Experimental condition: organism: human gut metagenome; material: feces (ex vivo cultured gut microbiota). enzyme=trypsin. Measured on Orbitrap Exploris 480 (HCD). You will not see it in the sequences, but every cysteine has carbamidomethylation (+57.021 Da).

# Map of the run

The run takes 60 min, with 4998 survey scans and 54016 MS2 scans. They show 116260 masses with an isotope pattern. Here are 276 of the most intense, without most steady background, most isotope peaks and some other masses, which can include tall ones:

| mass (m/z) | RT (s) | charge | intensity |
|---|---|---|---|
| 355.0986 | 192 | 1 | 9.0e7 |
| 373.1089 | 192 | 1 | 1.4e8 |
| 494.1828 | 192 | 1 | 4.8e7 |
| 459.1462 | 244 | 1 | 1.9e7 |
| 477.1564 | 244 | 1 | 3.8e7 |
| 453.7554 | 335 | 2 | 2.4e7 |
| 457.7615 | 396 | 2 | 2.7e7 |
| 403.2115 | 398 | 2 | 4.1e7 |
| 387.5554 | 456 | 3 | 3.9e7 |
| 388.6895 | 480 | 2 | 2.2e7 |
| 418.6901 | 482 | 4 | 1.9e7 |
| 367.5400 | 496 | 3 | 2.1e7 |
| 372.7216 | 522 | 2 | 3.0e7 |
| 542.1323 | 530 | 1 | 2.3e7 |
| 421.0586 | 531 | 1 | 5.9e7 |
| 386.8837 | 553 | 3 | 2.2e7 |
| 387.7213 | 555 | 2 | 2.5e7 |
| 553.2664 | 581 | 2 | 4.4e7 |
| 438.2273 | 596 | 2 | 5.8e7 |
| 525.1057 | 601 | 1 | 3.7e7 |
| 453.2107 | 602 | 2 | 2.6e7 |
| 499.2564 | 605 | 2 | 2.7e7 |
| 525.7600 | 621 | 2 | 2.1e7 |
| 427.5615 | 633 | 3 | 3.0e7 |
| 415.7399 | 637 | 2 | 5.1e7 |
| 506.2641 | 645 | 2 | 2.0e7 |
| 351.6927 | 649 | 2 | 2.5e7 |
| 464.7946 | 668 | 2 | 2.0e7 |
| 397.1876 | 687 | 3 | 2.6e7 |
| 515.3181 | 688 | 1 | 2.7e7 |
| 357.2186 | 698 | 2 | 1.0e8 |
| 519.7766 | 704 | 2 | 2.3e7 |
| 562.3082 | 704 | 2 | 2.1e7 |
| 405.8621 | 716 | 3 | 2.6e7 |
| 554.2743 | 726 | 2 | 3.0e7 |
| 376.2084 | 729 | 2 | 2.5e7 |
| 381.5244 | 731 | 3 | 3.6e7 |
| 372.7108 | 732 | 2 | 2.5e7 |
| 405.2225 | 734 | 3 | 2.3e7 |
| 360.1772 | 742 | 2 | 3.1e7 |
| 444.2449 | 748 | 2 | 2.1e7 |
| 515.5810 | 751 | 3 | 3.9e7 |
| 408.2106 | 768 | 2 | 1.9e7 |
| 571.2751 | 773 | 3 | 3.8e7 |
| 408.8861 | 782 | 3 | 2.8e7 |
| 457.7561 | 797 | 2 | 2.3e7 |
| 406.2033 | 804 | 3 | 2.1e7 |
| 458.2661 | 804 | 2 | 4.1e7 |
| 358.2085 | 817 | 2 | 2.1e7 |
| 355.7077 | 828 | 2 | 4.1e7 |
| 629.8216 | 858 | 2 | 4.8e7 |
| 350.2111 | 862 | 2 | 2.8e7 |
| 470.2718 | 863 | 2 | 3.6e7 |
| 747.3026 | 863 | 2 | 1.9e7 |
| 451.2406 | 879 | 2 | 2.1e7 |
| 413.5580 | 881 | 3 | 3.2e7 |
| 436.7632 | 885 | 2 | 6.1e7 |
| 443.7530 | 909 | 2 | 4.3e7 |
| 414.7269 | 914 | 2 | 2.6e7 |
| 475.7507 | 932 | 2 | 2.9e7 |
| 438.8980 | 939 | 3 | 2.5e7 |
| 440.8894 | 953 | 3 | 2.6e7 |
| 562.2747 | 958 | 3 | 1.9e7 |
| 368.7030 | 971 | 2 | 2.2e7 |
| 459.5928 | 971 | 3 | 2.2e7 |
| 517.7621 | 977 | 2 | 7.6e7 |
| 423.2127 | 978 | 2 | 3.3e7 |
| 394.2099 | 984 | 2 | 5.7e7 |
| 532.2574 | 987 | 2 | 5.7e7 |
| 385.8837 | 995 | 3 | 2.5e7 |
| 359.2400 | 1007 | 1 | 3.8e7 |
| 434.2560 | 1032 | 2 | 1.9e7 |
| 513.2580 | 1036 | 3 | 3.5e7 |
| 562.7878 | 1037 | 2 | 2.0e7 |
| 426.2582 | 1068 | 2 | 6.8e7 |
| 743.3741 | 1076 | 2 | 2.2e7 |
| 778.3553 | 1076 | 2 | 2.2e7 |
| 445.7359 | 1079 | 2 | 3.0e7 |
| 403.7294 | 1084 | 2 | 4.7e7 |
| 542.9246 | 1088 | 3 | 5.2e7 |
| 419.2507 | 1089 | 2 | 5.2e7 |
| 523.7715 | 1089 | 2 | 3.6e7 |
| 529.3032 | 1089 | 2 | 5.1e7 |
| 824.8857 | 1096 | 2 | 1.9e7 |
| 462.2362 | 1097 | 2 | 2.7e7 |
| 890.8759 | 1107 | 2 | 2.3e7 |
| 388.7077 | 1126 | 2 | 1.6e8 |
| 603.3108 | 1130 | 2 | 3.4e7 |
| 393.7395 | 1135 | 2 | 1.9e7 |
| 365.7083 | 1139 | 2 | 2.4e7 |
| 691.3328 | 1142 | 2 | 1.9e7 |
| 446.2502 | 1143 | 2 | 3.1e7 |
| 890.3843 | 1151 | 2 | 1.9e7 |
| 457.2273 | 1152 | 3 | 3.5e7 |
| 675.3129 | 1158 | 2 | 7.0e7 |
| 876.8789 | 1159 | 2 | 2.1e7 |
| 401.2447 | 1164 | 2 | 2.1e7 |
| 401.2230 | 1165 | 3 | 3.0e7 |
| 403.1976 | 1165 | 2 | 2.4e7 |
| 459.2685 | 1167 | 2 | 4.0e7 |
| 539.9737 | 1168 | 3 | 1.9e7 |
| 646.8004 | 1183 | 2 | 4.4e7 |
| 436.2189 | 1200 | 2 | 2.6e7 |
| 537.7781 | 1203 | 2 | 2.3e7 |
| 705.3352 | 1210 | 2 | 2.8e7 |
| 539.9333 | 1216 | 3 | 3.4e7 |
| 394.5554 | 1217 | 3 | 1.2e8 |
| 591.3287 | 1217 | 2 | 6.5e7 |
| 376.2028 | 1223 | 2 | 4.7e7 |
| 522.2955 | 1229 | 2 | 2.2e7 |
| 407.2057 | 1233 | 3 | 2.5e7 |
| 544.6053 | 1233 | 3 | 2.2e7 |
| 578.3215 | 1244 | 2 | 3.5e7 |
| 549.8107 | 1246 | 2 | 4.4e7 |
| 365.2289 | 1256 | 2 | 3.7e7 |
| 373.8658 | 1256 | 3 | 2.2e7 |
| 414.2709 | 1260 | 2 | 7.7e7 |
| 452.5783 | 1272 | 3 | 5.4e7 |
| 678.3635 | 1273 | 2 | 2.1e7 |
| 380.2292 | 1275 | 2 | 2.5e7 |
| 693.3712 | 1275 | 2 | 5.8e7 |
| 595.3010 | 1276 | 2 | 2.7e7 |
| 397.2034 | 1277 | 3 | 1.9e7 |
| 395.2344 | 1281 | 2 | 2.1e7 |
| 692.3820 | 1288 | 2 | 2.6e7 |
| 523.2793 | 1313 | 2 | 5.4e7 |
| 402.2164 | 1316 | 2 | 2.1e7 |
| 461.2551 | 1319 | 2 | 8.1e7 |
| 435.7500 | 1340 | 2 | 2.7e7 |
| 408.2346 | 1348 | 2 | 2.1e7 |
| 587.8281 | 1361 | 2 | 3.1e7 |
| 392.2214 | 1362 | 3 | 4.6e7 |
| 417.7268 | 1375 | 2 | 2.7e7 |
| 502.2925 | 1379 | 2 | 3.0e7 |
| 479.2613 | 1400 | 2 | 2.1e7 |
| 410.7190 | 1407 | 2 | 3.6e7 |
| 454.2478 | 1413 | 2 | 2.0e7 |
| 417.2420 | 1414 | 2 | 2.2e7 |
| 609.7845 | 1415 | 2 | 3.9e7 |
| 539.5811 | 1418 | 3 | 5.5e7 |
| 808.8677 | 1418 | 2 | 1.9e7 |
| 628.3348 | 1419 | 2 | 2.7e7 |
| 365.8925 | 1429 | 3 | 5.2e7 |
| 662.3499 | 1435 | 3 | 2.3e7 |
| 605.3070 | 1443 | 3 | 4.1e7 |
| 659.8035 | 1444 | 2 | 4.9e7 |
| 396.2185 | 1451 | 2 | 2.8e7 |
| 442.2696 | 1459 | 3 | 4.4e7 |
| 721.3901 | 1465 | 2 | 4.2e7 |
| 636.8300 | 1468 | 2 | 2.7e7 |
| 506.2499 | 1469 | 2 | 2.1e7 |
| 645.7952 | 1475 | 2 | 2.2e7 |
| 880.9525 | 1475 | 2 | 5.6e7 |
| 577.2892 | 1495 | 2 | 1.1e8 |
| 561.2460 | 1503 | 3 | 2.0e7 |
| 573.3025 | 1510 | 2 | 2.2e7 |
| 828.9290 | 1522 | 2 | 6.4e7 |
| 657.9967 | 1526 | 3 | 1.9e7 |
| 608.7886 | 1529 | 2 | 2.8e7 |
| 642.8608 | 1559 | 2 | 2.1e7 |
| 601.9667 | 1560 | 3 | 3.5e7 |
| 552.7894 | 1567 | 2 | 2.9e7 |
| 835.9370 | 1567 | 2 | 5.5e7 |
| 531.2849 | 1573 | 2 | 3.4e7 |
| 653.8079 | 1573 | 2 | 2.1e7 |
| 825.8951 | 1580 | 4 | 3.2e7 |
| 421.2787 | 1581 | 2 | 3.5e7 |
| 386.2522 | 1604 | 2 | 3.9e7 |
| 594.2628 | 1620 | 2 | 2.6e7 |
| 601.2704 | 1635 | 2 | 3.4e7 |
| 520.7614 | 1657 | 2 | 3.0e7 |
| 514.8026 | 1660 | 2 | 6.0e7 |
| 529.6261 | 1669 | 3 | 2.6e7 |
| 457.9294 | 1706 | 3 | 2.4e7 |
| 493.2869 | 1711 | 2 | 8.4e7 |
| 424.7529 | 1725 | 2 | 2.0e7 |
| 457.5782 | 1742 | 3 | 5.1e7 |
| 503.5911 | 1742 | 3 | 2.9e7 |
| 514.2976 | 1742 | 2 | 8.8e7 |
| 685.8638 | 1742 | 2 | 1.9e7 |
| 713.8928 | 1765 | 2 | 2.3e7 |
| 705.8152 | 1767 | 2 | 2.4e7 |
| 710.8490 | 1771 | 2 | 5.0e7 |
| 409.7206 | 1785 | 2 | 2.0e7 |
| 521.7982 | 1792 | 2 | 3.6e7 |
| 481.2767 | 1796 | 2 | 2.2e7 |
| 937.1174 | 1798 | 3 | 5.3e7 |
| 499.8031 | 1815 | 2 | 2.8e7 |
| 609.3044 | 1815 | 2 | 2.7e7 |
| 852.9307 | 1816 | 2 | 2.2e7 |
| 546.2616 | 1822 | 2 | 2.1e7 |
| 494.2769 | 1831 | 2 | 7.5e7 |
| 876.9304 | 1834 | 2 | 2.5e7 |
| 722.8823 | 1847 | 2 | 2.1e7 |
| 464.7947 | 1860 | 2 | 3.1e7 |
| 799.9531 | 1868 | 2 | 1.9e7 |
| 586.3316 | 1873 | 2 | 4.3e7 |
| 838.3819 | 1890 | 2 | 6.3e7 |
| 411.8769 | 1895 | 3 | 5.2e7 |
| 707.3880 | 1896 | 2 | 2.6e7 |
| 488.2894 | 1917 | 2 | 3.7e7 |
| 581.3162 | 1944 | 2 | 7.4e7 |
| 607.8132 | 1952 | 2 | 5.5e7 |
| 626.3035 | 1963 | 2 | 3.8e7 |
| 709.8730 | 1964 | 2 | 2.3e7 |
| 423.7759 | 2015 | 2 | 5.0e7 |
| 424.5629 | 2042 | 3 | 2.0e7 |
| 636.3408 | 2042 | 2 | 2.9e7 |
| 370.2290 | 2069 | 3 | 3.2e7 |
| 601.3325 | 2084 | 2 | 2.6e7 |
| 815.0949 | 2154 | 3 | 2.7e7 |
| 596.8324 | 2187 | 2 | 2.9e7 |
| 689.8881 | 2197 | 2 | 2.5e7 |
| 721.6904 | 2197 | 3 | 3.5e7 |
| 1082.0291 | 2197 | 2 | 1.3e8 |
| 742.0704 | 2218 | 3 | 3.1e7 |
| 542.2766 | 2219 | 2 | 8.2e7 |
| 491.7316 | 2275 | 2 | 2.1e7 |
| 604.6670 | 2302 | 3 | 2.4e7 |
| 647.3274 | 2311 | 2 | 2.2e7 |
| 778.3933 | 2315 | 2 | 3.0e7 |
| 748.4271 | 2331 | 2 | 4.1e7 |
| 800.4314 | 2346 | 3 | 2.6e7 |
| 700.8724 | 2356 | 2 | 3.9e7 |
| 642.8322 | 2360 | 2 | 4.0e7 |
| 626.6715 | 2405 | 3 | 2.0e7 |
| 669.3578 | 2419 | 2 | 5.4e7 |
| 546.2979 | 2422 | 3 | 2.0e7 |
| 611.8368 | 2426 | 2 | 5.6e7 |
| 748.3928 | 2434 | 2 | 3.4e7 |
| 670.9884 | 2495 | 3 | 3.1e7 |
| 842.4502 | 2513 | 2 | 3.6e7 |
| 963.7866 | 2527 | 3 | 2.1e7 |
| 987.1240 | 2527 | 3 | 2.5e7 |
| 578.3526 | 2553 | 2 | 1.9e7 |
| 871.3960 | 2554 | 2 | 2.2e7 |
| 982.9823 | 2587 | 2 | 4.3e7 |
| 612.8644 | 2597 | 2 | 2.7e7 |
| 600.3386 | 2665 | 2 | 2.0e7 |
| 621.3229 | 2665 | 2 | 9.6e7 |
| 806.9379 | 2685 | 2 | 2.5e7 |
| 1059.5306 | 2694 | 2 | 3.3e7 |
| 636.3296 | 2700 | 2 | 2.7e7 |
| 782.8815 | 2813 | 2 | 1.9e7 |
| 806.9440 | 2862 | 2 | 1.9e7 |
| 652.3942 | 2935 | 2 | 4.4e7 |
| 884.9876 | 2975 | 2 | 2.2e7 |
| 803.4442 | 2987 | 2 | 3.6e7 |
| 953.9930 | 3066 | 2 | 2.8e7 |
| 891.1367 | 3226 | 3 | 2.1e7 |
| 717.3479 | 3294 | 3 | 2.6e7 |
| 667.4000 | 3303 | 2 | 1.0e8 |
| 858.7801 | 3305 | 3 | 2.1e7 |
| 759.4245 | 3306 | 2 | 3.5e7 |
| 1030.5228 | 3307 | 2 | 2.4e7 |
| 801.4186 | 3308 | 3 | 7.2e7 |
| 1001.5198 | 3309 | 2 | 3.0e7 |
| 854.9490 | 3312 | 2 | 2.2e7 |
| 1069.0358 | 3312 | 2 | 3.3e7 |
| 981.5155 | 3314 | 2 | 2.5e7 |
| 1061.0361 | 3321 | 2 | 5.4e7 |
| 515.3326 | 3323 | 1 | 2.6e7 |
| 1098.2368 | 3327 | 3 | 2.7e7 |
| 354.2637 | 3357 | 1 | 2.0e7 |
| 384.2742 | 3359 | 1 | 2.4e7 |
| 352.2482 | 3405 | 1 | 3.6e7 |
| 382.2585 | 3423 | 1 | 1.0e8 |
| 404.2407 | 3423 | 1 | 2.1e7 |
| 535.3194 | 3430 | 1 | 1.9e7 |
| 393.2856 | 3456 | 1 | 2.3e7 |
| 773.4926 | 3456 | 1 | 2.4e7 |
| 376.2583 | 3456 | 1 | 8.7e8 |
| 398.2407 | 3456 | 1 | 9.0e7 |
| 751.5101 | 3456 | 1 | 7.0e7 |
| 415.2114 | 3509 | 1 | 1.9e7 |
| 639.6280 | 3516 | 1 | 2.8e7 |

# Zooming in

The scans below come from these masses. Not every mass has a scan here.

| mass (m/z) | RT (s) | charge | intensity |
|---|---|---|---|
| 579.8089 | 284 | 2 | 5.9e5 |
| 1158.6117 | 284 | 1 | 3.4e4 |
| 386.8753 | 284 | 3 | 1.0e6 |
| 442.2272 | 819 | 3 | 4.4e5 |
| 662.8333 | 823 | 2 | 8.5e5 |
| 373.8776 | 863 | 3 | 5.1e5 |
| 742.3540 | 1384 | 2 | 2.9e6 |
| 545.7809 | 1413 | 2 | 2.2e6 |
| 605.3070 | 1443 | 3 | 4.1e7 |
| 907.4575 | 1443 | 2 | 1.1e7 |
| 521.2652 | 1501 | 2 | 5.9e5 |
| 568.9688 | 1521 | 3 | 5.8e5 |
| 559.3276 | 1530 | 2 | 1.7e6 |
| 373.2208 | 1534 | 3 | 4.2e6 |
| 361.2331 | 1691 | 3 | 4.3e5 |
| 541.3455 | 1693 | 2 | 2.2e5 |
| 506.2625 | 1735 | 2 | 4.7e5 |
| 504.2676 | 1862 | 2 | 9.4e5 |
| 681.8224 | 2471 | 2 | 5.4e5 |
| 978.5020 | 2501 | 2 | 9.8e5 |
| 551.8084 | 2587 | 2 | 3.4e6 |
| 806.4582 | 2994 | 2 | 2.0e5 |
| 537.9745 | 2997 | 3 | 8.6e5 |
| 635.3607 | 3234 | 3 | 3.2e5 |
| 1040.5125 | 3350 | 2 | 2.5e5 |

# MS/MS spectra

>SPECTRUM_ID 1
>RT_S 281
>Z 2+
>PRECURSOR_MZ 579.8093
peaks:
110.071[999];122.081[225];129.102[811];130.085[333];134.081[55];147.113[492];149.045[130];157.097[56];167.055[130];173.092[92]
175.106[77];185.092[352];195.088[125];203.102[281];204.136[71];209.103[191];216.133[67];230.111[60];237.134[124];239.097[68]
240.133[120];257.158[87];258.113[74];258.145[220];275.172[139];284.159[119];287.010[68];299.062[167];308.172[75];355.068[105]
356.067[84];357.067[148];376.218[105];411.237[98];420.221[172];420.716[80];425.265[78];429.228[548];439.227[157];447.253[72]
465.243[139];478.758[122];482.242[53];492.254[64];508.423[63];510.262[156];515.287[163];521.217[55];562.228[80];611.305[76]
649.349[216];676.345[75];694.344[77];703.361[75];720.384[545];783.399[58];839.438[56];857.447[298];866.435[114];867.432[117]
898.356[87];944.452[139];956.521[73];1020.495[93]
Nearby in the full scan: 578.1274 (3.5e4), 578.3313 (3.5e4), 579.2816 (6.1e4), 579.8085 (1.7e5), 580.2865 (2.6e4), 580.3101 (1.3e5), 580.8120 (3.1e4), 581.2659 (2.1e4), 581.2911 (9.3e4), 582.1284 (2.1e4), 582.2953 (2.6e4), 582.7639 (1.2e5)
Labelled peaks: y1 +K 147.113; y2 +Q 275.172; y3 +T 376.218; y4 +A 447.253; y6 +TT 649.349; y7 +A 720.384; y8 +H 857.447; y8++ 429.228; y9 +V 956.521; y9++ 478.758; b2 +TT 203.102; b4 +VH 439.227; b5 +A 510.262; b6 +T 611.305; b8 +TA 783.399; y1-H2O 129.102; y1-NH3 130.085; y2-H2O 257.158; y2-NH3 258.145; y7-NH3 703.361; y8-H2O 839.438; y8-H2O++ 420.221; y8-NH3++ 420.716; b2-H2O 185.092; b3-H2O 284.159; b5-H2O 492.254; b7-H2O 694.344; b9-H2O 866.435; a2 175.106; a4 411.237; int. AT 173.092; int. HA 209.103; int. TQ 230.111; int. VH 237.134; int. VHA 308.172; imm H 110.071; b9-H2O isotope 867.432
Leading candidate: TTVHATTATQK
Certainty: confident, 99%

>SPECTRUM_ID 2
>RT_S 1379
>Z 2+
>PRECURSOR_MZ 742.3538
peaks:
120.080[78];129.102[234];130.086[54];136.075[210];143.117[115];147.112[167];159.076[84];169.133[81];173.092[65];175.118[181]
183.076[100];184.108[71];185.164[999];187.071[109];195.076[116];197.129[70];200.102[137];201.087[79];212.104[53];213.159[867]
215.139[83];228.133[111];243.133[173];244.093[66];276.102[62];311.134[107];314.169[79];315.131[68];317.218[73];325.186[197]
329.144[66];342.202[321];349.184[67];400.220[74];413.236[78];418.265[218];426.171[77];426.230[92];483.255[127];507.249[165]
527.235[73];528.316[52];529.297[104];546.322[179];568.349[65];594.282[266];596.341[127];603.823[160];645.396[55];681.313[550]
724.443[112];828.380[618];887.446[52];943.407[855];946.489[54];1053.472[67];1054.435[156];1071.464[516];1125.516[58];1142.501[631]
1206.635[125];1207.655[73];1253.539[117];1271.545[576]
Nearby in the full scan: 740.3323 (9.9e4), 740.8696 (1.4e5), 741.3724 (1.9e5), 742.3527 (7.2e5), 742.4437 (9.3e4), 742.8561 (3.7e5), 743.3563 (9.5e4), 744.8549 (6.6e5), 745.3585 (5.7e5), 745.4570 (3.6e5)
Labelled peaks: y1 +R 175.118; y3 +SS 349.184; y5 +GT 507.249; y6 +S 594.282; y7 +S 681.313; y8 +F 828.380; y9 +D 943.407; y10 +Q 1071.464; y11 +A 1142.501; y12 +E 1271.545; b2 +VL 213.159; b3 +E 342.202; b4 +A 413.236; y10-NH3 1054.435; y10-H2O++ 527.235; y12-H2O 1253.539; a2 185.164; int. GT 159.076; int. EA-CO 173.092; int. EA-H2O 183.076; int. AQ 200.102; int. EA 201.087; int. LE-CO 215.139; int. LE 243.133; int. QD 244.093; int. EAQ-H2O 311.134; int. LEA 314.169; int. AQD 315.131; int. EAQ 329.144; imm F 120.080
Leading candidate: VLEAQDFSSGTSSR
Certainty: confident, 99%

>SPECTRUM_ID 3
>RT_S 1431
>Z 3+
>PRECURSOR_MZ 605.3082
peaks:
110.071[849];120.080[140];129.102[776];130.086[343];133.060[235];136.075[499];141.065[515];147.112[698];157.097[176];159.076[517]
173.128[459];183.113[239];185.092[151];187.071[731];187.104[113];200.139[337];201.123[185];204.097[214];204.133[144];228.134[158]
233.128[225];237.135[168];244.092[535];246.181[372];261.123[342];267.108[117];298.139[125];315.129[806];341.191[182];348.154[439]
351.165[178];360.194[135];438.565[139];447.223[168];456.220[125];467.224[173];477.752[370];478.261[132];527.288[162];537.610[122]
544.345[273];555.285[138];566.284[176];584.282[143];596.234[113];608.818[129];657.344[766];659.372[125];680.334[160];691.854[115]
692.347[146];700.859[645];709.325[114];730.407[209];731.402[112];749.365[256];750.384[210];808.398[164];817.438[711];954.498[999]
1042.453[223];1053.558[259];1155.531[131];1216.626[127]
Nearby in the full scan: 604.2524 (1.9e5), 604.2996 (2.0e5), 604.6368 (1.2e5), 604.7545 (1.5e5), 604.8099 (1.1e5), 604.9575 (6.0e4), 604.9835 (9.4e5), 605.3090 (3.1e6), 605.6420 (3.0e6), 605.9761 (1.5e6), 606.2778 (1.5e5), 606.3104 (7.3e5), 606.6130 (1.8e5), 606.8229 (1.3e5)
Labelled peaks: y1 +K 147.112; y2 +V 246.181; y5 +GQI 544.345; y6 +D 659.372; y7 +A 730.407; y8 +S 817.438; y9 +H 954.498; y9++ 477.752; y10 +V 1053.558; y10++ 527.288; y11 +Y 1216.626; y11++ 608.818; y12++ +P 657.344; y13++ +S 700.859; b2 +AD 187.071; b3 +Q 315.129; b11 1155.531; y1-H2O 129.102; y1-NH3 130.086; y13-H2O++ 691.854; y13-NH3++ 692.347; a2 159.076; int. SP-CO 157.097; int. SP 185.092; int. QV-CO 200.139; int. QV 228.134; int. PY-CO 233.128; int. VH 237.135; int. DQ 244.092; int. PY 261.123; int. SPY 348.154; int. VSPY 447.223; int. PYVHS 584.282; imm H 110.071; imm Y 136.075
Leading candidate: ADQVSPYVHSADGQIVK
Certainty: confident, 99%

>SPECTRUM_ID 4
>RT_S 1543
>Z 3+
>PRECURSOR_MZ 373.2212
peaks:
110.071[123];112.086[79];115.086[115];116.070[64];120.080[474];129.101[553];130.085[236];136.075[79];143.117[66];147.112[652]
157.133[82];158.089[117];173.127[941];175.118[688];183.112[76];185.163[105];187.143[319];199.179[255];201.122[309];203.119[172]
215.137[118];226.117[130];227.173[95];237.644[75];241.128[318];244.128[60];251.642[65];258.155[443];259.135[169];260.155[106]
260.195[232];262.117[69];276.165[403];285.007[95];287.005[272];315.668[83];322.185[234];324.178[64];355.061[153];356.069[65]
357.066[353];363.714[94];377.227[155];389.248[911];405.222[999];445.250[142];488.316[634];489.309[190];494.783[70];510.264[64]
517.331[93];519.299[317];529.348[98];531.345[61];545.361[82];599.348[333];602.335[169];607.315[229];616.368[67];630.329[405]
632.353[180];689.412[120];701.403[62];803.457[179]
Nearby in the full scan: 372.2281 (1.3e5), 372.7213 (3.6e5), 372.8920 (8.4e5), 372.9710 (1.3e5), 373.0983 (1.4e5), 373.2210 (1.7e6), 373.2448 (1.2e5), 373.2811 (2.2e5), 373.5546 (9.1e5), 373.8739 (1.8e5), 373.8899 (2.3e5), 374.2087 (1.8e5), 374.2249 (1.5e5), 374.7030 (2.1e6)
Labelled peaks: y1 +R 175.118; y2 +T 276.165; y3 +L 389.248; y4 +V 488.316; y5 +Q 616.368; b2 +TR 258.155; b3 +F 405.222; b4++ +P 251.642; b5 +Q 630.329; b5++ 315.668; y1-NH3 158.089; y2-NH3 259.135; y5-NH3 599.348; b2-NH3 241.128; a3 377.227; a5 602.335; int. LT-CO 187.143; int. LT 215.137; int. PQ 226.117; imm R-NH3 112.086; imm F 120.080
Leading candidate: TRFPQVLTR
Certainty: confident, 99%

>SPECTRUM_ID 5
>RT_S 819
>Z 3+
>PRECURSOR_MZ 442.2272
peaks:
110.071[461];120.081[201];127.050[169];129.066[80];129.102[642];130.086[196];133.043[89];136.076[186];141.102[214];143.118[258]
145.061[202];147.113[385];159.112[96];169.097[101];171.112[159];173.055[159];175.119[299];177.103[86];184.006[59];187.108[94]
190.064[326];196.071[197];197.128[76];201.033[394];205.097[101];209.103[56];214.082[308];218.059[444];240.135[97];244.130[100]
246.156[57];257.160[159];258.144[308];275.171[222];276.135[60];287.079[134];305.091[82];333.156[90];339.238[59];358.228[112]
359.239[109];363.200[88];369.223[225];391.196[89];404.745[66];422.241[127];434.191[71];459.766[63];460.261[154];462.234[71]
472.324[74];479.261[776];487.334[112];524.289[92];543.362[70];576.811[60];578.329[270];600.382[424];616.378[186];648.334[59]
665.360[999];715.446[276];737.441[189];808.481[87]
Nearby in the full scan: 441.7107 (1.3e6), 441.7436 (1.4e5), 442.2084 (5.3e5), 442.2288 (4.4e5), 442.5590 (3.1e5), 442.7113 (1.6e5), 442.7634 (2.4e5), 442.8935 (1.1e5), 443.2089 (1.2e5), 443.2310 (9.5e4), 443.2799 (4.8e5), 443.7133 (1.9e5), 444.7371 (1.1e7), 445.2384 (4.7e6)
Labelled peaks: y1 +R 175.119; y2 +A 246.156; y3 +I 359.239; y4 +I 472.324; y5 +A 543.362; y6 +G 600.382; y7 +H 737.441; y7++ 369.223; y8 +A 808.481; y8++ 404.745; y11++ +SEQ 576.811; b2 +DG 173.055; y9-NH3++ 460.261; y10-H2O++ 524.289; a2 145.061; imm H 110.071
Leading candidate: DGSEQAHGAIIAR
Certainty: confident, 99%
Probable co-eluting peptide: GCSVGFQK/2 at m/z 441.71, with y1 147.113; b2 218.059; y2 275.171; b3 305.091; y3 422.241; y4 479.261; y5 578.329; y6 665.360

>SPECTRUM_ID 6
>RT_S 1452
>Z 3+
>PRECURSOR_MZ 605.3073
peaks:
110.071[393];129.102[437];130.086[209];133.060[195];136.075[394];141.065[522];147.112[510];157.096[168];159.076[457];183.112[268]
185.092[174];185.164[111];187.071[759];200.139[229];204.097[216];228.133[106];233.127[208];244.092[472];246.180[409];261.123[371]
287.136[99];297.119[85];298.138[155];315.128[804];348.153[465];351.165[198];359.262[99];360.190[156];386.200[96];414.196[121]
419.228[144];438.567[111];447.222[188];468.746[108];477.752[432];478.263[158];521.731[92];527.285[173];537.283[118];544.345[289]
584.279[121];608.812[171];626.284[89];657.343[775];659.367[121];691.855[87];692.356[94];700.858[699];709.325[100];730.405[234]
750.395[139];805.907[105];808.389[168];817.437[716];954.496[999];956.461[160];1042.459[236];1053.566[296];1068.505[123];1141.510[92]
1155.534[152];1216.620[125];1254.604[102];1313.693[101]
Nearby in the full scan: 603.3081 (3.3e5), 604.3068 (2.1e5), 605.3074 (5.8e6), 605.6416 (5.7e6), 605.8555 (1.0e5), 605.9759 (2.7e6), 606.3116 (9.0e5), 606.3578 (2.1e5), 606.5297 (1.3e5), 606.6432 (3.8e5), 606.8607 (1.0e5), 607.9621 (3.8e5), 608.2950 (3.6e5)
Same precursor as scan 3 and at about the same time. Shared peaks include scan 3's y9, y9++, y10, y10++, y11, y11++, y12++ and y13++.
Labelled peaks: y1 +K 147.112; y2 +V 246.180; y3 +I 359.262; y5 +GQ 544.345; y6 +D 659.367; y7 +A 730.405; y8 +S 817.437; y9 +H 954.496; y9++ 477.752; y10 +V 1053.566; y10++ 527.285; y11 +Y 1216.620; y11++ 608.812; y12 +P 1313.693; y12++ 657.343; y13++ +S 700.858; y14++ +V 750.395; b2 +AD 187.071; b3 +Q 315.128; b4 +V 414.196; b11 1155.534; y1-H2O 129.102; y1-NH3 130.086; y9-H2O++ 468.746; y13-H2O++ 691.855; y15-NH3++ 805.907; b3-H2O 297.119; a2 159.076; a3 287.136; a4 386.200; int. SP-CO 157.096; int. SP 185.092; int. QV-CO 200.139; int. QV 228.133; int. PY-CO 233.127; int. DQ 244.092; int. PY 261.123; int. SPY 348.153; int. PYV 360.190; int. VSPY 447.222; int. PYVHS 584.279; imm H 110.071; imm Y 136.075; y13-H2O++ isotope 692.356
Leading candidate: ADQVSPYVHSADGQIVK
Certainty: confident, 99%

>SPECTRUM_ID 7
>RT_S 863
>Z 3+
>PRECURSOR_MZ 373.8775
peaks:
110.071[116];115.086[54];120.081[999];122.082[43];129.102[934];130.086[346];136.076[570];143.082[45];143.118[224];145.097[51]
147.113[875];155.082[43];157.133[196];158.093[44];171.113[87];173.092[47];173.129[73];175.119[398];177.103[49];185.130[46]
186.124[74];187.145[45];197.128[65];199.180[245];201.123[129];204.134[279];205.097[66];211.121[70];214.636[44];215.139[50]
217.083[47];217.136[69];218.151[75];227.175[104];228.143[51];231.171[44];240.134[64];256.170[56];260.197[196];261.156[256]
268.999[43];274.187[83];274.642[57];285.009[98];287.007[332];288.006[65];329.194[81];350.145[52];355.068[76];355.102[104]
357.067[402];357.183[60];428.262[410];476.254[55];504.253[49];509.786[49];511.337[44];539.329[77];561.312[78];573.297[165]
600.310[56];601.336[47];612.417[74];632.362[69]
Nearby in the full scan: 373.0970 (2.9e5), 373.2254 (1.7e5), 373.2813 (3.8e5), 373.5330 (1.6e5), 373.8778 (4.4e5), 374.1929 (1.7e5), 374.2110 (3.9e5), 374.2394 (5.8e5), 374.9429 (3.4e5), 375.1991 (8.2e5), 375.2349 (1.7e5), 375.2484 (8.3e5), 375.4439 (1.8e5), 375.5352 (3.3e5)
Labelled peaks: y1 +K 147.113; y2 +A 218.151; y3++ +A 145.097; y9++ 509.786; b2 +TA 173.092; b3 +R 329.194; b5 +PL 539.329; y1-H2O 129.102; y1-NH3 130.086; y2-NH3 201.123; b2-H2O 155.082; a5 511.337; imm Y 136.076
Leading candidate: TARPLYEAAK
Certainty: confident, 99%

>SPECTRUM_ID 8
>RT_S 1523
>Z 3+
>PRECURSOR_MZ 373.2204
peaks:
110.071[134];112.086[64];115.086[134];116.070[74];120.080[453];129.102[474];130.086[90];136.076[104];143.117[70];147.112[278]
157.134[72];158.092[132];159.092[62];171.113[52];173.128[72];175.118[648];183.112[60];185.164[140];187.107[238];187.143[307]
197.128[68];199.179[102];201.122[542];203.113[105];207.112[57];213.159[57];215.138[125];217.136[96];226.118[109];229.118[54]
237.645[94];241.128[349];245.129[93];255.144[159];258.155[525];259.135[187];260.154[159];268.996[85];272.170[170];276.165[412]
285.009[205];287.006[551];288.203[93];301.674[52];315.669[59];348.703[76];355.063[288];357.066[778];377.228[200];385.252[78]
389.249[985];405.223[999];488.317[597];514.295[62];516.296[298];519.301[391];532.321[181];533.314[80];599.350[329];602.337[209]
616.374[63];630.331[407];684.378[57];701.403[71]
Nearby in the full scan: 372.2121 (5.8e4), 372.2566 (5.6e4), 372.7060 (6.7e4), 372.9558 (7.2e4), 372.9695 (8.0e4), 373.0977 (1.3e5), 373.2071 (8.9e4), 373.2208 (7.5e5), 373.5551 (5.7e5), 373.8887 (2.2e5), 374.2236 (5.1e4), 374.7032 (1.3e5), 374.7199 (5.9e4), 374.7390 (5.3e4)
The same precursor as scan 4 and at about the same time. Shared peaks include that scan's b3, b5, b5++, y1, y2, y3, y4 and y5.
Labelled peaks: y1 +R 175.118; y2 +T 276.165; y3 +L 389.249; y4 +V 488.317; y5 +Q 616.374; b2 +TR 258.155; b3 +F 405.223; b3++ 203.113; b5 +PQ 630.331; b5++ 315.669; y1-NH3 158.092; y5-NH3 599.350; y6-NH3++ 348.703; b2-NH3 241.128; a3 377.228; a5 602.337; int. VL-CO 185.164; int. LT-CO 187.143; int. LT-H2O 197.128; int. VL 213.159; int. LT 215.138; int. PQ 226.118; int. FP 245.129; imm R-NH3 112.086; imm F 120.080
Leading candidate: TRFPQVLTR
Certainty: confident, 99%

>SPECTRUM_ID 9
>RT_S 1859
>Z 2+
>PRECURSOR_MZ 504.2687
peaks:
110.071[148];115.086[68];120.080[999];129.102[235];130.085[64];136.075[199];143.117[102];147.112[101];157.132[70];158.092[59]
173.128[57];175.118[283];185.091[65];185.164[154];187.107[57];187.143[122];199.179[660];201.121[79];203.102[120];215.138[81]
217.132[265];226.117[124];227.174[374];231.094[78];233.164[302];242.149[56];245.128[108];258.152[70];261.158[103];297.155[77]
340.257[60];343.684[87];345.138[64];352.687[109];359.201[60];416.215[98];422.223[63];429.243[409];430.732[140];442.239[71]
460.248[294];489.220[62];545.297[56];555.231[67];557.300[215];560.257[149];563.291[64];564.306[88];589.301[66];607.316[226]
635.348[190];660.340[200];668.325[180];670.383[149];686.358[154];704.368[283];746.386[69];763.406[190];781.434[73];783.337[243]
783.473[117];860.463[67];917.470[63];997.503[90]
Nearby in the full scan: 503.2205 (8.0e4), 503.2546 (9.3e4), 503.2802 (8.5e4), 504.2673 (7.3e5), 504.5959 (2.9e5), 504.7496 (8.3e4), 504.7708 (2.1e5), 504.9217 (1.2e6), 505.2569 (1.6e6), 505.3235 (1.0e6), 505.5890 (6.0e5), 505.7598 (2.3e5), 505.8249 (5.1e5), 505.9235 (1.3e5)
Labelled peaks: y1 +R 175.118; y4 +FIE 564.306; y5 +A 635.348; y6 +Q 763.406; y7 +P 860.463; y7++ 430.732; b2 +FP 245.128; b6 704.368; y1-NH3 158.092; y6-NH3 746.386; y7-NH3++ 422.223; b6-H2O 686.358; a2 217.132; int. PQA 297.155; imm F 120.080
Leading candidate: FPQAFIER
Certainty: confident, 99%

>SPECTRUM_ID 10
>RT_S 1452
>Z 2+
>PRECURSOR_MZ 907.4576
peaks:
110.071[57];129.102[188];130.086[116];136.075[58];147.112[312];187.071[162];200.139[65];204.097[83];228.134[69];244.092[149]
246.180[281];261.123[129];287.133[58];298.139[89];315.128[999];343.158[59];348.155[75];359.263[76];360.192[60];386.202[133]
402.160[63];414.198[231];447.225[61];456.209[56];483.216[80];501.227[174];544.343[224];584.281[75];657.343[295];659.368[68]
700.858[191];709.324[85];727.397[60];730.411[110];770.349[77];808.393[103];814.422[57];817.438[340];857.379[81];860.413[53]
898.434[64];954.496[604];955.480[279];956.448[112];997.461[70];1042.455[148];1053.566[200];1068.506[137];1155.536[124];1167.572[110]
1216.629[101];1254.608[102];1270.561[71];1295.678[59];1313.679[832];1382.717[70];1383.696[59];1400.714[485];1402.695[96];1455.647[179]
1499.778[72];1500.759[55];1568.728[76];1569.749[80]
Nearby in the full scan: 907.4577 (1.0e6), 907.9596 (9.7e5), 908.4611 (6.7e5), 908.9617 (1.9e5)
Same neutral mass as scan 6, in a different charge state and at about the same time. Recurring here: scan 6's y7, y8, y9, y10, y11, y12, y12++ and y13++.
Labelled peaks: y1 +K 147.112; y2 +V 246.180; y3 +I 359.263; y5 +GQ 544.343; y6 +D 659.368; y7 +A 730.411; y8 +S 817.438; y9 +H 954.496; y10 +V 1053.566; y11 +Y 1216.629; y12 +P 1313.679; y12++ 657.343; y13 +S 1400.714; y13++ 700.858; y14 +V 1499.778; y15++ +Q 814.422; b2 +AD 187.071; b3 +Q 315.128; b4 +V 414.198; b5 +S 501.227; b8 +PYV 860.413; b9 +H 997.461; b11 +SA 1155.536; b12 +D 1270.561; b14 +GQ 1455.647; b15 +I 1568.728; y1-H2O 129.102; y1-NH3 130.086; y12-H2O 1295.678; y13-NH3 1383.696; b5-H2O 483.216; a3 287.133; a4 386.202; int. QV-CO 200.139; int. QV 228.134; int. DQ 244.092; int. PY 261.123; int. DQV 343.158; int. SPY 348.155; int. PYV 360.192; int. VSPY 447.225; int. PYVHS 584.281; imm H 110.071; imm Y 136.075
Leading candidate: ADQVSPYVHSADGQIVK
Certainty: confident, 99%

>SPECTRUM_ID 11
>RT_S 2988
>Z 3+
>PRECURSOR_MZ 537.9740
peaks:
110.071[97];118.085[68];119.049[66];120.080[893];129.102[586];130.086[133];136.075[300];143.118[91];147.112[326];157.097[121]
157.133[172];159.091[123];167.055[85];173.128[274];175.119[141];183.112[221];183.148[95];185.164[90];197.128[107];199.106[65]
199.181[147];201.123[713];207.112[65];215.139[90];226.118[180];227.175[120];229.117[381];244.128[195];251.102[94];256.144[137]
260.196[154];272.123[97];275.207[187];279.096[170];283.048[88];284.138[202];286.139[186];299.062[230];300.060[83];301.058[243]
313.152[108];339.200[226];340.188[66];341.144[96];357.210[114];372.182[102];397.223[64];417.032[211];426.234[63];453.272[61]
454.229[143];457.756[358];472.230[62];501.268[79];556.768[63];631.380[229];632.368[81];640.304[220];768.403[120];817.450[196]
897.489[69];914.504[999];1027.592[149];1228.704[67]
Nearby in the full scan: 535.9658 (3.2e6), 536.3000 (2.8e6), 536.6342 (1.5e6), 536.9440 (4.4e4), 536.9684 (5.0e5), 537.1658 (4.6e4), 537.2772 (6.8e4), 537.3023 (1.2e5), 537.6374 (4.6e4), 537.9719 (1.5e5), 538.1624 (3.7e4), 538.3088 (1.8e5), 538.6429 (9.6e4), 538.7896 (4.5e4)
Labelled peaks: y1 +K 147.112; y2 +K 275.207; y5 +LQD 631.380; y6 +W 817.450; y7 +P 914.504; y7++ 457.756; y8 +L 1027.592; b2 +LD 229.117; b3 +G 286.139; y1-H2O 129.102; y1-NH3 130.086; y4-NH3 501.268; y7-NH3 897.489; b5-H2O 454.229; a2 201.123; int. GVS-H2O 226.118; int. GVS 244.128; int. DGV 272.123; int. GVSL 357.210; int. LPW 397.223; int. PWLQD 640.304; int. PWLQDK 768.403; imm W 159.091
Leading candidate: LDGVSLLPWLQDKK
Certainty: confident, 99%

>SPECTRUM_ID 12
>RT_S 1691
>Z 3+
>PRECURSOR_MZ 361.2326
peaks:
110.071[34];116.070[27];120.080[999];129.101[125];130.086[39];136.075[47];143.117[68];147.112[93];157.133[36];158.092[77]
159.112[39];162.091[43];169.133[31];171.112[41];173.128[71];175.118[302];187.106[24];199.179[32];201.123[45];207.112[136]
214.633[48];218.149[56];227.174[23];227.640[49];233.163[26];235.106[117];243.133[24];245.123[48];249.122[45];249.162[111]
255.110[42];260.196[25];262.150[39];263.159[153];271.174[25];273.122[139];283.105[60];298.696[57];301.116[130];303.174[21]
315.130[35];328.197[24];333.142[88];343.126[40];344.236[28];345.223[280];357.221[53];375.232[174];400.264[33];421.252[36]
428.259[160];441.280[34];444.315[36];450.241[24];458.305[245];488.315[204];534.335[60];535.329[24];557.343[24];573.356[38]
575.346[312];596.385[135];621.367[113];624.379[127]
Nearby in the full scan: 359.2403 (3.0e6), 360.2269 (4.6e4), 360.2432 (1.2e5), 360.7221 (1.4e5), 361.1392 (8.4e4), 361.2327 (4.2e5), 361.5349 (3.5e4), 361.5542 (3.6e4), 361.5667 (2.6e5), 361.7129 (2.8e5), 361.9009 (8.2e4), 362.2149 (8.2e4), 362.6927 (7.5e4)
Labelled peaks: y1 +R 175.118; y3 +GL 345.223; y4 +I 458.305; y8++ 441.280; b2 +SL 201.123; b3 +R 357.221; b4 +A 428.259; b4++ 214.633; b5++ +P 263.159; b6 +V 624.379; y1-NH3 158.092; y2-NH3 271.174; y3-NH3 328.197; a2 173.128; a4 400.264; a6 596.385
Leading candidate: SLRAPVIGLR
Certainty: confident, 99%

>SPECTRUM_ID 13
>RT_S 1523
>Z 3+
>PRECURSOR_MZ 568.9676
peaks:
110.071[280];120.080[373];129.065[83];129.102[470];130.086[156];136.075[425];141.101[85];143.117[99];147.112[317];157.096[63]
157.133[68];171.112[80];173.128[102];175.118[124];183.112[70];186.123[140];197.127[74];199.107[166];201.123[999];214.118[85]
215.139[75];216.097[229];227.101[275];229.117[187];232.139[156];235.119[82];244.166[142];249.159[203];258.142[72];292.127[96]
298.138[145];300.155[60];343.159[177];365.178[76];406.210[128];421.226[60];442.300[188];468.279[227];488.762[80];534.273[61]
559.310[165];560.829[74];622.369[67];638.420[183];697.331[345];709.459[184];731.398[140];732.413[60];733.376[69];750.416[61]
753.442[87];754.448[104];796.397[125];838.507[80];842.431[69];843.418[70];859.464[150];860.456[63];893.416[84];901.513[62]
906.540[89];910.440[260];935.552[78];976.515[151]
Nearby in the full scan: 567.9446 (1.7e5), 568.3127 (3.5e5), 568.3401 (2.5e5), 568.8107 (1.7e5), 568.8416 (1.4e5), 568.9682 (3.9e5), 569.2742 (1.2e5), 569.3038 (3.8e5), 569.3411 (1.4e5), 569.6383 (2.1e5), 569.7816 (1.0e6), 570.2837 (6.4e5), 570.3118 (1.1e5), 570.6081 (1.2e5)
Labelled peaks: y1 +K 147.112; y2 +P 244.166; y6 622.369; y7 +Q 750.416; y9 +PE 976.515; y9++ 488.762; b2 +TN 216.097; y1-H2O 129.102; y1-NH3 130.086; imm H 110.071
Leading candidate: TNLEGITPEQAVAHPK
Certainty: fairly confident, 90%
Probable co-eluting peptide: DINVYQMQK/2 at m/z 569.78, with b2 229.117; b3 343.159; y3 406.210; y5 697.331; y6 796.397; y7 910.440

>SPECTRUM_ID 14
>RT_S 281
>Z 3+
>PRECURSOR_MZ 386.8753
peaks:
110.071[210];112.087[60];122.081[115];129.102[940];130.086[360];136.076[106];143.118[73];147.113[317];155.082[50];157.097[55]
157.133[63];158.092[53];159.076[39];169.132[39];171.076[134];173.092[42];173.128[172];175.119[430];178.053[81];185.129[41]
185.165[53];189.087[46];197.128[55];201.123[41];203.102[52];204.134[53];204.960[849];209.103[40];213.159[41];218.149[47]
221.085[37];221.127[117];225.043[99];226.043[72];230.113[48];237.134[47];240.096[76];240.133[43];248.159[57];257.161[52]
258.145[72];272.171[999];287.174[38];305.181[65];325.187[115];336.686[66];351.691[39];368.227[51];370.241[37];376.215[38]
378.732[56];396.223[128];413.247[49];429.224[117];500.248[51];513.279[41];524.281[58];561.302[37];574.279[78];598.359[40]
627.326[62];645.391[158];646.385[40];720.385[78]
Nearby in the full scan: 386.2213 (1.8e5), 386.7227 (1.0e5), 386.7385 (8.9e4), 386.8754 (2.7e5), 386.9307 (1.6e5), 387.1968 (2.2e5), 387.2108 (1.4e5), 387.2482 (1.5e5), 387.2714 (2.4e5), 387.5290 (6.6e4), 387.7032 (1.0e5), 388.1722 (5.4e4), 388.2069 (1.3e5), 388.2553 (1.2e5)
The same neutral mass as scan 1, in a different charge state and at about the same time. Shared peaks include scan 1's b2, y1, y3, y7 and y8++.
Labelled peaks: y1 +K 147.113; y3 +TQ 376.215; y7 720.385; y8++ +H 429.224; b2 +TT 203.102; y1-H2O 129.102; y1-NH3 130.086; y2-H2O 257.161; y2-NH3 258.145; y7-H2O++ 351.691; imm H 110.071
Leading candidate: TTVHATTATQK
Certainty: confident, 99%

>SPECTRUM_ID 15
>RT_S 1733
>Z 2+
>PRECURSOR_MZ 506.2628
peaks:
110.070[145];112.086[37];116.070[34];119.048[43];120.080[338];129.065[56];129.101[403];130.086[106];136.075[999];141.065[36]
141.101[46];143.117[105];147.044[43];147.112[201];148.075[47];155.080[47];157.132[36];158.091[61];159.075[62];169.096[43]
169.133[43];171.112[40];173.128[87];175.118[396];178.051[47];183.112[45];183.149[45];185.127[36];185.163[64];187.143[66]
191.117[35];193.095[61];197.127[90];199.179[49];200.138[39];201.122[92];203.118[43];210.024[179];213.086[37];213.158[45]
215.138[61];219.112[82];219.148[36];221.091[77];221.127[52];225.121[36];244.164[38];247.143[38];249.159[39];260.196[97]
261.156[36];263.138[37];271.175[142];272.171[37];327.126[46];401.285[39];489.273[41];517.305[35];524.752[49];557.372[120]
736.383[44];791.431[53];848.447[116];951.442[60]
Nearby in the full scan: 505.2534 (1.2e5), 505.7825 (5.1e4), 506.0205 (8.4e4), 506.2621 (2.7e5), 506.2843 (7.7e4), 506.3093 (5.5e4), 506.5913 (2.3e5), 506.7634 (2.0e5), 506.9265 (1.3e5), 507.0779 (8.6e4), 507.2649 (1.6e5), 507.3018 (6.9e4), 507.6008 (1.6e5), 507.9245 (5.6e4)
Labelled peaks: y1 +K 147.112; y2 +L 260.196; y7 791.431; y8 +G 848.447; b2 +YG 221.091; y1-H2O 129.101; y1-NH3 130.086; a2 193.095; imm Y 136.075
Leading candidate: YGSAEMLLK
Certainty: confident, 98%

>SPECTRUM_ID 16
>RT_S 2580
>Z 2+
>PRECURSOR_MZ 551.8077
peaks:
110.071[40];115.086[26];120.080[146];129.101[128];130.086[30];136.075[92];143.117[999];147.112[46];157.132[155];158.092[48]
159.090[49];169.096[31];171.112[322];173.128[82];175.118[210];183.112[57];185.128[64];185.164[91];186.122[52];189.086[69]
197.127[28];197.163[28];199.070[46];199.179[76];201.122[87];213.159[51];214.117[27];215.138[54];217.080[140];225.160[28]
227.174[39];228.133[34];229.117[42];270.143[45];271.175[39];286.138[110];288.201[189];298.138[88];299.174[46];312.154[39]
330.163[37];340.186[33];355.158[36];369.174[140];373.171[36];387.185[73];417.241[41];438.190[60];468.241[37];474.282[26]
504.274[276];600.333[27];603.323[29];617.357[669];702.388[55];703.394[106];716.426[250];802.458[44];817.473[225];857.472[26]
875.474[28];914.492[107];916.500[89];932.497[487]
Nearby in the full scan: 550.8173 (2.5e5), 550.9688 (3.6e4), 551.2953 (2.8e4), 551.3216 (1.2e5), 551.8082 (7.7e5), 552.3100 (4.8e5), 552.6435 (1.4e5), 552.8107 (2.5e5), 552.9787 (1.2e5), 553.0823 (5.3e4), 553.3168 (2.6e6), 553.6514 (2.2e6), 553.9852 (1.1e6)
Labelled peaks: y1 +R 175.118; y2 +L 288.201; y3 +E 417.241; y4 +S 504.274; y5 +L 617.357; y6 +V 716.426; y7 +T 817.473; y8 +D 932.497; b2 +GI 171.112; b3 +D 286.138; b4 +T 387.185; y1-NH3 158.092; y2-NH3 271.175; y5-NH3 600.333; y8-H2O 914.492; b4-H2O 369.174; b5-H2O 468.241; a2 143.117; int. TV-CO 173.128; int. TV-H2O 183.112; int. VL-CO 185.164; int. DT-CO 189.086; int. DT-H2O 199.070; int. TV 201.122; int. VL 213.159; int. DT 217.080; int. ID 229.117; int. IDT-H2O 312.154; int. IDT 330.163
Leading candidate: GIDTVLSELR
Certainty: confident, 99%

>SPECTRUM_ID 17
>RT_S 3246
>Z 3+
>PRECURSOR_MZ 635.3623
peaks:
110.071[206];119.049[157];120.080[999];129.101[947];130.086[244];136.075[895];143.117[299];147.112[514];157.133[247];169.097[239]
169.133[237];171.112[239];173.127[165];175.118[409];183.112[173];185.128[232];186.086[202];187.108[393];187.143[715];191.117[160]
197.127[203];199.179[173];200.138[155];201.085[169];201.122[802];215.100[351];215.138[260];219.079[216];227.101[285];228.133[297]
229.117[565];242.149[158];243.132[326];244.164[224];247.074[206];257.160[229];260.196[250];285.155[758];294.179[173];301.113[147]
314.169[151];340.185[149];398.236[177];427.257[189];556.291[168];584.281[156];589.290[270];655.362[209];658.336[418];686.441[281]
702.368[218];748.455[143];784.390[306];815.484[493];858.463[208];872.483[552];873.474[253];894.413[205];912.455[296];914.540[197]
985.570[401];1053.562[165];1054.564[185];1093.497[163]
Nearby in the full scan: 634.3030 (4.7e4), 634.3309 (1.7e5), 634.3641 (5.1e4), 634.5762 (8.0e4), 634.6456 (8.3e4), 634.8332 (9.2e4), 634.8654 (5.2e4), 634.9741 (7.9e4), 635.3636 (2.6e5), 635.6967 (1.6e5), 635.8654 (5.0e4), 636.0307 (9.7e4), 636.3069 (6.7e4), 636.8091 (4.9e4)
Labelled peaks: y1 +K 147.112; y2 +I 260.196; y3++ +L 187.143; y6 +ALE 686.441; y7 +E 815.484; y8 +V 914.540; b2 +VE 229.117; y1-H2O 129.101; y1-NH3 130.086; a2 201.122; int. EAL 314.169; imm Y 136.075
Leading candidate: VEANKLYTAVEALELIK
Certainty: fairly confident, 90%

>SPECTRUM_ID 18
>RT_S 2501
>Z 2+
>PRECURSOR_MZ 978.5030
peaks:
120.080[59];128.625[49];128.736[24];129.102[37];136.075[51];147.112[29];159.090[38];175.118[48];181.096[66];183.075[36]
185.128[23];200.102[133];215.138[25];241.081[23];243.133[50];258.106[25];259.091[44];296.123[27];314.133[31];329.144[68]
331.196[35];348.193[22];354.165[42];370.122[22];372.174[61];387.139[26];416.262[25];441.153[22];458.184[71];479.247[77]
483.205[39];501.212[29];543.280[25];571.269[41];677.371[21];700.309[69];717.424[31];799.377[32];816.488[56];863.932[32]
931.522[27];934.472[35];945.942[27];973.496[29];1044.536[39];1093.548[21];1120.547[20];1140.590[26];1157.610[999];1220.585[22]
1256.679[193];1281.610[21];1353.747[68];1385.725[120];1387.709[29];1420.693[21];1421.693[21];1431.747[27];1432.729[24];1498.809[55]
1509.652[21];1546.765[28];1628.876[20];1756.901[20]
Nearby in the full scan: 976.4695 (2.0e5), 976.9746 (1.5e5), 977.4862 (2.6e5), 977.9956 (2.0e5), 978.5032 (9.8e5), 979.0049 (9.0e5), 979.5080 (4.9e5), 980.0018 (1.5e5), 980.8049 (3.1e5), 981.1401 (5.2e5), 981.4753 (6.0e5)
Labelled peaks: y1 +R 175.118; y4 +AGL 416.262; y7 +TTV 717.424; y8 +V 816.488; y9 +D 931.522; y11 +PE 1157.610; y12 +V 1256.679; y13 +E 1385.725; y14 +L 1498.809; y16 +EE 1756.901; b2 +AQ 200.102; b3 +E 329.144; b4 +E 458.184; b5 +L 571.269; b6 +E 700.309; b7 +V 799.377; y11-NH3 1140.590; y17-NH3++ 934.472; b2-NH3 183.075; b4-NH3 441.153; int. EL-CO 215.138; int. EE-H2O 241.081; int. EL 243.133; int. QE 258.106; int. EE 259.091; int. EEL-H2O 354.165; int. EEL 372.174
Leading candidate: AQEELEVPEDVTTVAGLR
Certainty: confident, 99%

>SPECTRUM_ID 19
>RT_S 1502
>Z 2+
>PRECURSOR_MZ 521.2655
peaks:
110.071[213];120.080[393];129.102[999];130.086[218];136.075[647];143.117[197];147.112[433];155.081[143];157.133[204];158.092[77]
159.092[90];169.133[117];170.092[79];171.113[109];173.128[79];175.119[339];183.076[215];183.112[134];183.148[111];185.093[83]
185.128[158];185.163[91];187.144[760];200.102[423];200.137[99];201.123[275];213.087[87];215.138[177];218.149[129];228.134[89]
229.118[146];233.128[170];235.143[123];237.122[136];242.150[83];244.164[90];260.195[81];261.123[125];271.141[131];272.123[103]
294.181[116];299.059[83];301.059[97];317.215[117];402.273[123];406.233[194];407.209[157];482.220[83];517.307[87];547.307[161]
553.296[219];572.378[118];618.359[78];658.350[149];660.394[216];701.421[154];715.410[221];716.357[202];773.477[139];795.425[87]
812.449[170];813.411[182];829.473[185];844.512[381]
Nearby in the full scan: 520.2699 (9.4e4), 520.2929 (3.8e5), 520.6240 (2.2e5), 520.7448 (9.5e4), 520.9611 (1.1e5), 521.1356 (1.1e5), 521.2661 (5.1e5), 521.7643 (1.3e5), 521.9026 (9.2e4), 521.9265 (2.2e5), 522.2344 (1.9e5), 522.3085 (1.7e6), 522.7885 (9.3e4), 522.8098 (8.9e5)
Labelled peaks: y1 +K 147.112; y5 553.296; y6 +Y 716.357; y7 +P 813.411; y7++ 407.209; b2 +ID 229.118; y1-H2O 129.102; y1-NH3 130.086; a2 201.123; imm F 120.080; imm Y 136.075
Leading candidate: IDPYFSATK
Certainty: fairly confident, 95%

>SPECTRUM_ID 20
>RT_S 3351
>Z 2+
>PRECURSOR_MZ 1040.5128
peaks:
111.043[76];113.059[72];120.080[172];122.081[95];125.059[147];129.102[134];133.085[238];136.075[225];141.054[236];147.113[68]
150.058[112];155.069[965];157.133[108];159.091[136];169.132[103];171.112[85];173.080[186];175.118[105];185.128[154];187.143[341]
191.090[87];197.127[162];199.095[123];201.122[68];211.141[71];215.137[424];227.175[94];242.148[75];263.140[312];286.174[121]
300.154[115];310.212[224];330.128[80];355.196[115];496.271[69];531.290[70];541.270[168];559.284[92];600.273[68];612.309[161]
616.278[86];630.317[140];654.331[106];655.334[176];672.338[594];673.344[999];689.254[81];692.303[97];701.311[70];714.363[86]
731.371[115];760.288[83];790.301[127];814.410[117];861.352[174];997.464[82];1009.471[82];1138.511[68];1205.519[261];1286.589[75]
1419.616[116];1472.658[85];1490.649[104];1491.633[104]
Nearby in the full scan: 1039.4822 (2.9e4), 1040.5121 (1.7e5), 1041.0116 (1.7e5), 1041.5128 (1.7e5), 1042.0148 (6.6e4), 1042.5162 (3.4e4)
Labelled peaks: y1 +M 150.058; y2 +L 263.140; b2 +LA 185.128; b3 +T 286.174; b5 +SW 559.284; b6 +A 630.317; b7 +T 731.371; b11 1205.519; b13 +VD 1419.616; b14 +A 1490.649; b4-H2O 355.196; b5-H2O 541.270; b6-H2O 612.309; b8-H2O 814.410; b12-H2O 1286.589; b14-H2O 1472.658; a2 157.133; a5 531.290; int. DAL 300.154; int. DVD 330.128; imm W 159.091
Leading candidate: LATSWATTEEDVDALLTLM
Certainty: confident, 99%

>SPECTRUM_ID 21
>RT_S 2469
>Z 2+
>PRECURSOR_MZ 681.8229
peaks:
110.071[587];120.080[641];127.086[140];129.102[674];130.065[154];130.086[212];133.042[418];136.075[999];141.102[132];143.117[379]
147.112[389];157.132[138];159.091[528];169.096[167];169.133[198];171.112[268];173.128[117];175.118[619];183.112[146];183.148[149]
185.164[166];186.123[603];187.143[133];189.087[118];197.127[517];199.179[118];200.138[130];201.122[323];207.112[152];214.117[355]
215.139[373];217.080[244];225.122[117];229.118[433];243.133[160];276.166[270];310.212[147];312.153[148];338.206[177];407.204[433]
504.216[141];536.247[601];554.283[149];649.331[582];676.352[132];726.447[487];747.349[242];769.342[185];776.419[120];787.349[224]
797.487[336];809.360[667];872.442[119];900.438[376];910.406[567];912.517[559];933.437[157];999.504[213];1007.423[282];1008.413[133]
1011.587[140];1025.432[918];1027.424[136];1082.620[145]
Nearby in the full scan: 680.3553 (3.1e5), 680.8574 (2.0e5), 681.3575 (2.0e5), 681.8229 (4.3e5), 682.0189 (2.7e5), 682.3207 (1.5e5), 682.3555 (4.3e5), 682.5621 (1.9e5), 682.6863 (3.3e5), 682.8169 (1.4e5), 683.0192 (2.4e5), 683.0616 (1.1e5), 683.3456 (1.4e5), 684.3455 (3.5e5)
Labelled peaks: y1 +R 175.118; y2 +T 276.166; y3 +M 407.204; y4 +E 536.247; y5 +L 649.331; y6 +C 809.360; y7 +T 910.406; y8 +D 1025.432; b2 +(pyro)-QI 225.122; b3 +I 338.206; b5 +DT 554.283; y8-H2O 1007.423; y8-NH3 1008.413; y8-H2O++ 504.216; b2-H2O 207.112; a2 197.127; a3 310.212; imm C(cam) 133.042
Leading candidate: (pyro)-QIIDTCLEMTR
Certainty: confident, 99%
Probable co-eluting peptide: NVTTGDTLCAVDAPVILER/3 at m/z 682.02, with b2 214.117; y6 726.447; y7 797.487; y8 912.517; y10 1082.620

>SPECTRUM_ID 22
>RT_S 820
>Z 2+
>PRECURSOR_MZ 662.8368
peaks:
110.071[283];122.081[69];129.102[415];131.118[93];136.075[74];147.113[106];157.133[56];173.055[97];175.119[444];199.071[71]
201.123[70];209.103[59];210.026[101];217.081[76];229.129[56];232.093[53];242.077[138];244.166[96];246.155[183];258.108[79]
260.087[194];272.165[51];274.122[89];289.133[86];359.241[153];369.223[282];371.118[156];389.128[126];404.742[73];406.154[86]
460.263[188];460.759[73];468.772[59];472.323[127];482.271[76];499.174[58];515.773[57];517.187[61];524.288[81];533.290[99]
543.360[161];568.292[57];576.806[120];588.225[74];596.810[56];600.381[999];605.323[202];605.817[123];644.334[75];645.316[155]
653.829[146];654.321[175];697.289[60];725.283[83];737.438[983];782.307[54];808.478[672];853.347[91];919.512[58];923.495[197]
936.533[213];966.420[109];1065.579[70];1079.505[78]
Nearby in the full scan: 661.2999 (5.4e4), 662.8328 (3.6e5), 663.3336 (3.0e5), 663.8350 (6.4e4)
Same neutral mass as scan 5, at another charge and at about the same time. The peaks in common include that scan's y4, y5, y6, y7, y7++, y8, y8++ and y11++.
Labelled peaks: y1 +R 175.119; y2 +A 246.155; y3 +I 359.241; y4 +I 472.323; y5 +A 543.360; y6 +G 600.381; y7 +H 737.438; y7++ 369.223; y8 +A 808.478; y8++ 404.742; y9 +Q 936.533; y9++ 468.772; y10 +E 1065.579; y10++ 533.290; y11++ +S 576.806; y12++ +G 605.323; b2 +DG 173.055; b3 +S 260.087; b4 +E 389.128; b5 +Q 517.187; b6 +A 588.225; b7 +H 725.283; b8 +G 782.307; b9 +A 853.347; b10 +I 966.420; b11 +I 1079.505; y2-NH3 229.129; y9-NH3 919.512; y9-NH3++ 460.263; y10-H2O++ 524.288; y11-NH3++ 568.292; y12-NH3++ 596.810; b3-H2O 242.077; b4-H2O 371.118; b5-H2O 499.174; a3 232.093; a7 697.289; precursor-H2O++ 653.829; precursor-NH3++ 654.321; int. SE-H2O 199.071; int. AH 209.103; int. SE 217.081; int. EQ 258.108; imm H 110.071
Leading candidate: DGSEQAHGAIIAR
Certainty: confident, 99%

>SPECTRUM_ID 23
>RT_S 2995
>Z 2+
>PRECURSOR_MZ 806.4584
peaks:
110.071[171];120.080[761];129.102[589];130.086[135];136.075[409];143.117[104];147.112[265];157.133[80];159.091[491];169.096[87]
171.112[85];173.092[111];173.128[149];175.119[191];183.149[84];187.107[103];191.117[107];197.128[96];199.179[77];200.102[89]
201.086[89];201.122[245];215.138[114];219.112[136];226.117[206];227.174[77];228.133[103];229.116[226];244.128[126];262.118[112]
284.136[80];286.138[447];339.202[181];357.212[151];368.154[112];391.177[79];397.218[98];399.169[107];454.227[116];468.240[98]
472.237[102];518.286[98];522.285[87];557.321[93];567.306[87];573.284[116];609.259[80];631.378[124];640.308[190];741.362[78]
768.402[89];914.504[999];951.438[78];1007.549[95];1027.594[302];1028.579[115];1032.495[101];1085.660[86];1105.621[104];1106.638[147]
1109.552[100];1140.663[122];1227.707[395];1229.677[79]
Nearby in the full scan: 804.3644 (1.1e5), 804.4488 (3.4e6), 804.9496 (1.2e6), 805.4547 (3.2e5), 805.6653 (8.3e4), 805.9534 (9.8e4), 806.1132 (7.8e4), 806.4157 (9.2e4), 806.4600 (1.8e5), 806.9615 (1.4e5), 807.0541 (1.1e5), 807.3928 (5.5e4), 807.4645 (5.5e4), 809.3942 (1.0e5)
The same neutral mass as scan 11, at another charge and at about the same time. Shared peaks include that scan's b2, b3, y1, y5, y7 and y8.
Labelled peaks: y1 +K 147.112; y4 +QDK 518.286; y5 +L 631.378; y7 +PW 914.504; y8 +L 1027.594; y9 +L 1140.663; y10 +S 1227.707; b2 +LD 229.116; b3 +G 286.138; b5 +VS 472.237; y1-H2O 129.102; y1-NH3 130.086; b5-H2O 454.227; b6-H2O 567.306; a2 201.122; int. GVS-H2O 226.117; int. GVS 244.128; int. GVSL 357.212; int. LPW 397.218; int. PWLQD 640.308; int. PWLQDK 768.402; imm W 159.091
Leading candidate: LDGVSLLPWLQDKK
Certainty: confident, 99%

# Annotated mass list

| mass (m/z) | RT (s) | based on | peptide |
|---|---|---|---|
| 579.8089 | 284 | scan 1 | TTVHATTATQK |
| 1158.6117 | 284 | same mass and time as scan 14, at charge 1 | TTVHATTATQK |
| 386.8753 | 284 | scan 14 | TTVHATTATQK |
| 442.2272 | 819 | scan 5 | DGSEQAHGAIIAR |
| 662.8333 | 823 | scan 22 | DGSEQAHGAIIAR |
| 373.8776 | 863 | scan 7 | TARPLYEAAK |
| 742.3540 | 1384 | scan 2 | VLEAQDFSSGTSSR |
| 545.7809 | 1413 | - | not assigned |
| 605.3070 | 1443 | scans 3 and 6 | ADQVSPYVHSADGQIVK |
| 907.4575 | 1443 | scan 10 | ADQVSPYVHSADGQIVK |
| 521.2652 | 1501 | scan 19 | IDPYFSATK |
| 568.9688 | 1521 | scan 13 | TNLEGITPEQAVAHPK |
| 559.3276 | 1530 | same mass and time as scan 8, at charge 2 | TRFPQVLTR |
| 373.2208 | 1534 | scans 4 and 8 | TRFPQVLTR |
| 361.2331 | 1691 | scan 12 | SLRAPVIGLR |
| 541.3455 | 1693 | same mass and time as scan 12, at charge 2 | SLRAPVIGLR |
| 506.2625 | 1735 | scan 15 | YGSAEMLLK |
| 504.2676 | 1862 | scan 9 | FPQAFIER |
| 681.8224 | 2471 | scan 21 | (pyro)-QIIDTCLEMTR |
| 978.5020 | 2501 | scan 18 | AQEELEVPEDVTTVAGLR |
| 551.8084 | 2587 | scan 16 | GIDTVLSELR |
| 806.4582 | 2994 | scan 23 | LDGVSLLPWLQDKK |
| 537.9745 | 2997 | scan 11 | LDGVSLLPWLQDKK |
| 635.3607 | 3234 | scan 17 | VEANKLYTAVEALELIK |
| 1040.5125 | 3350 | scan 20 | LATSWATTEEDVDALLTLM |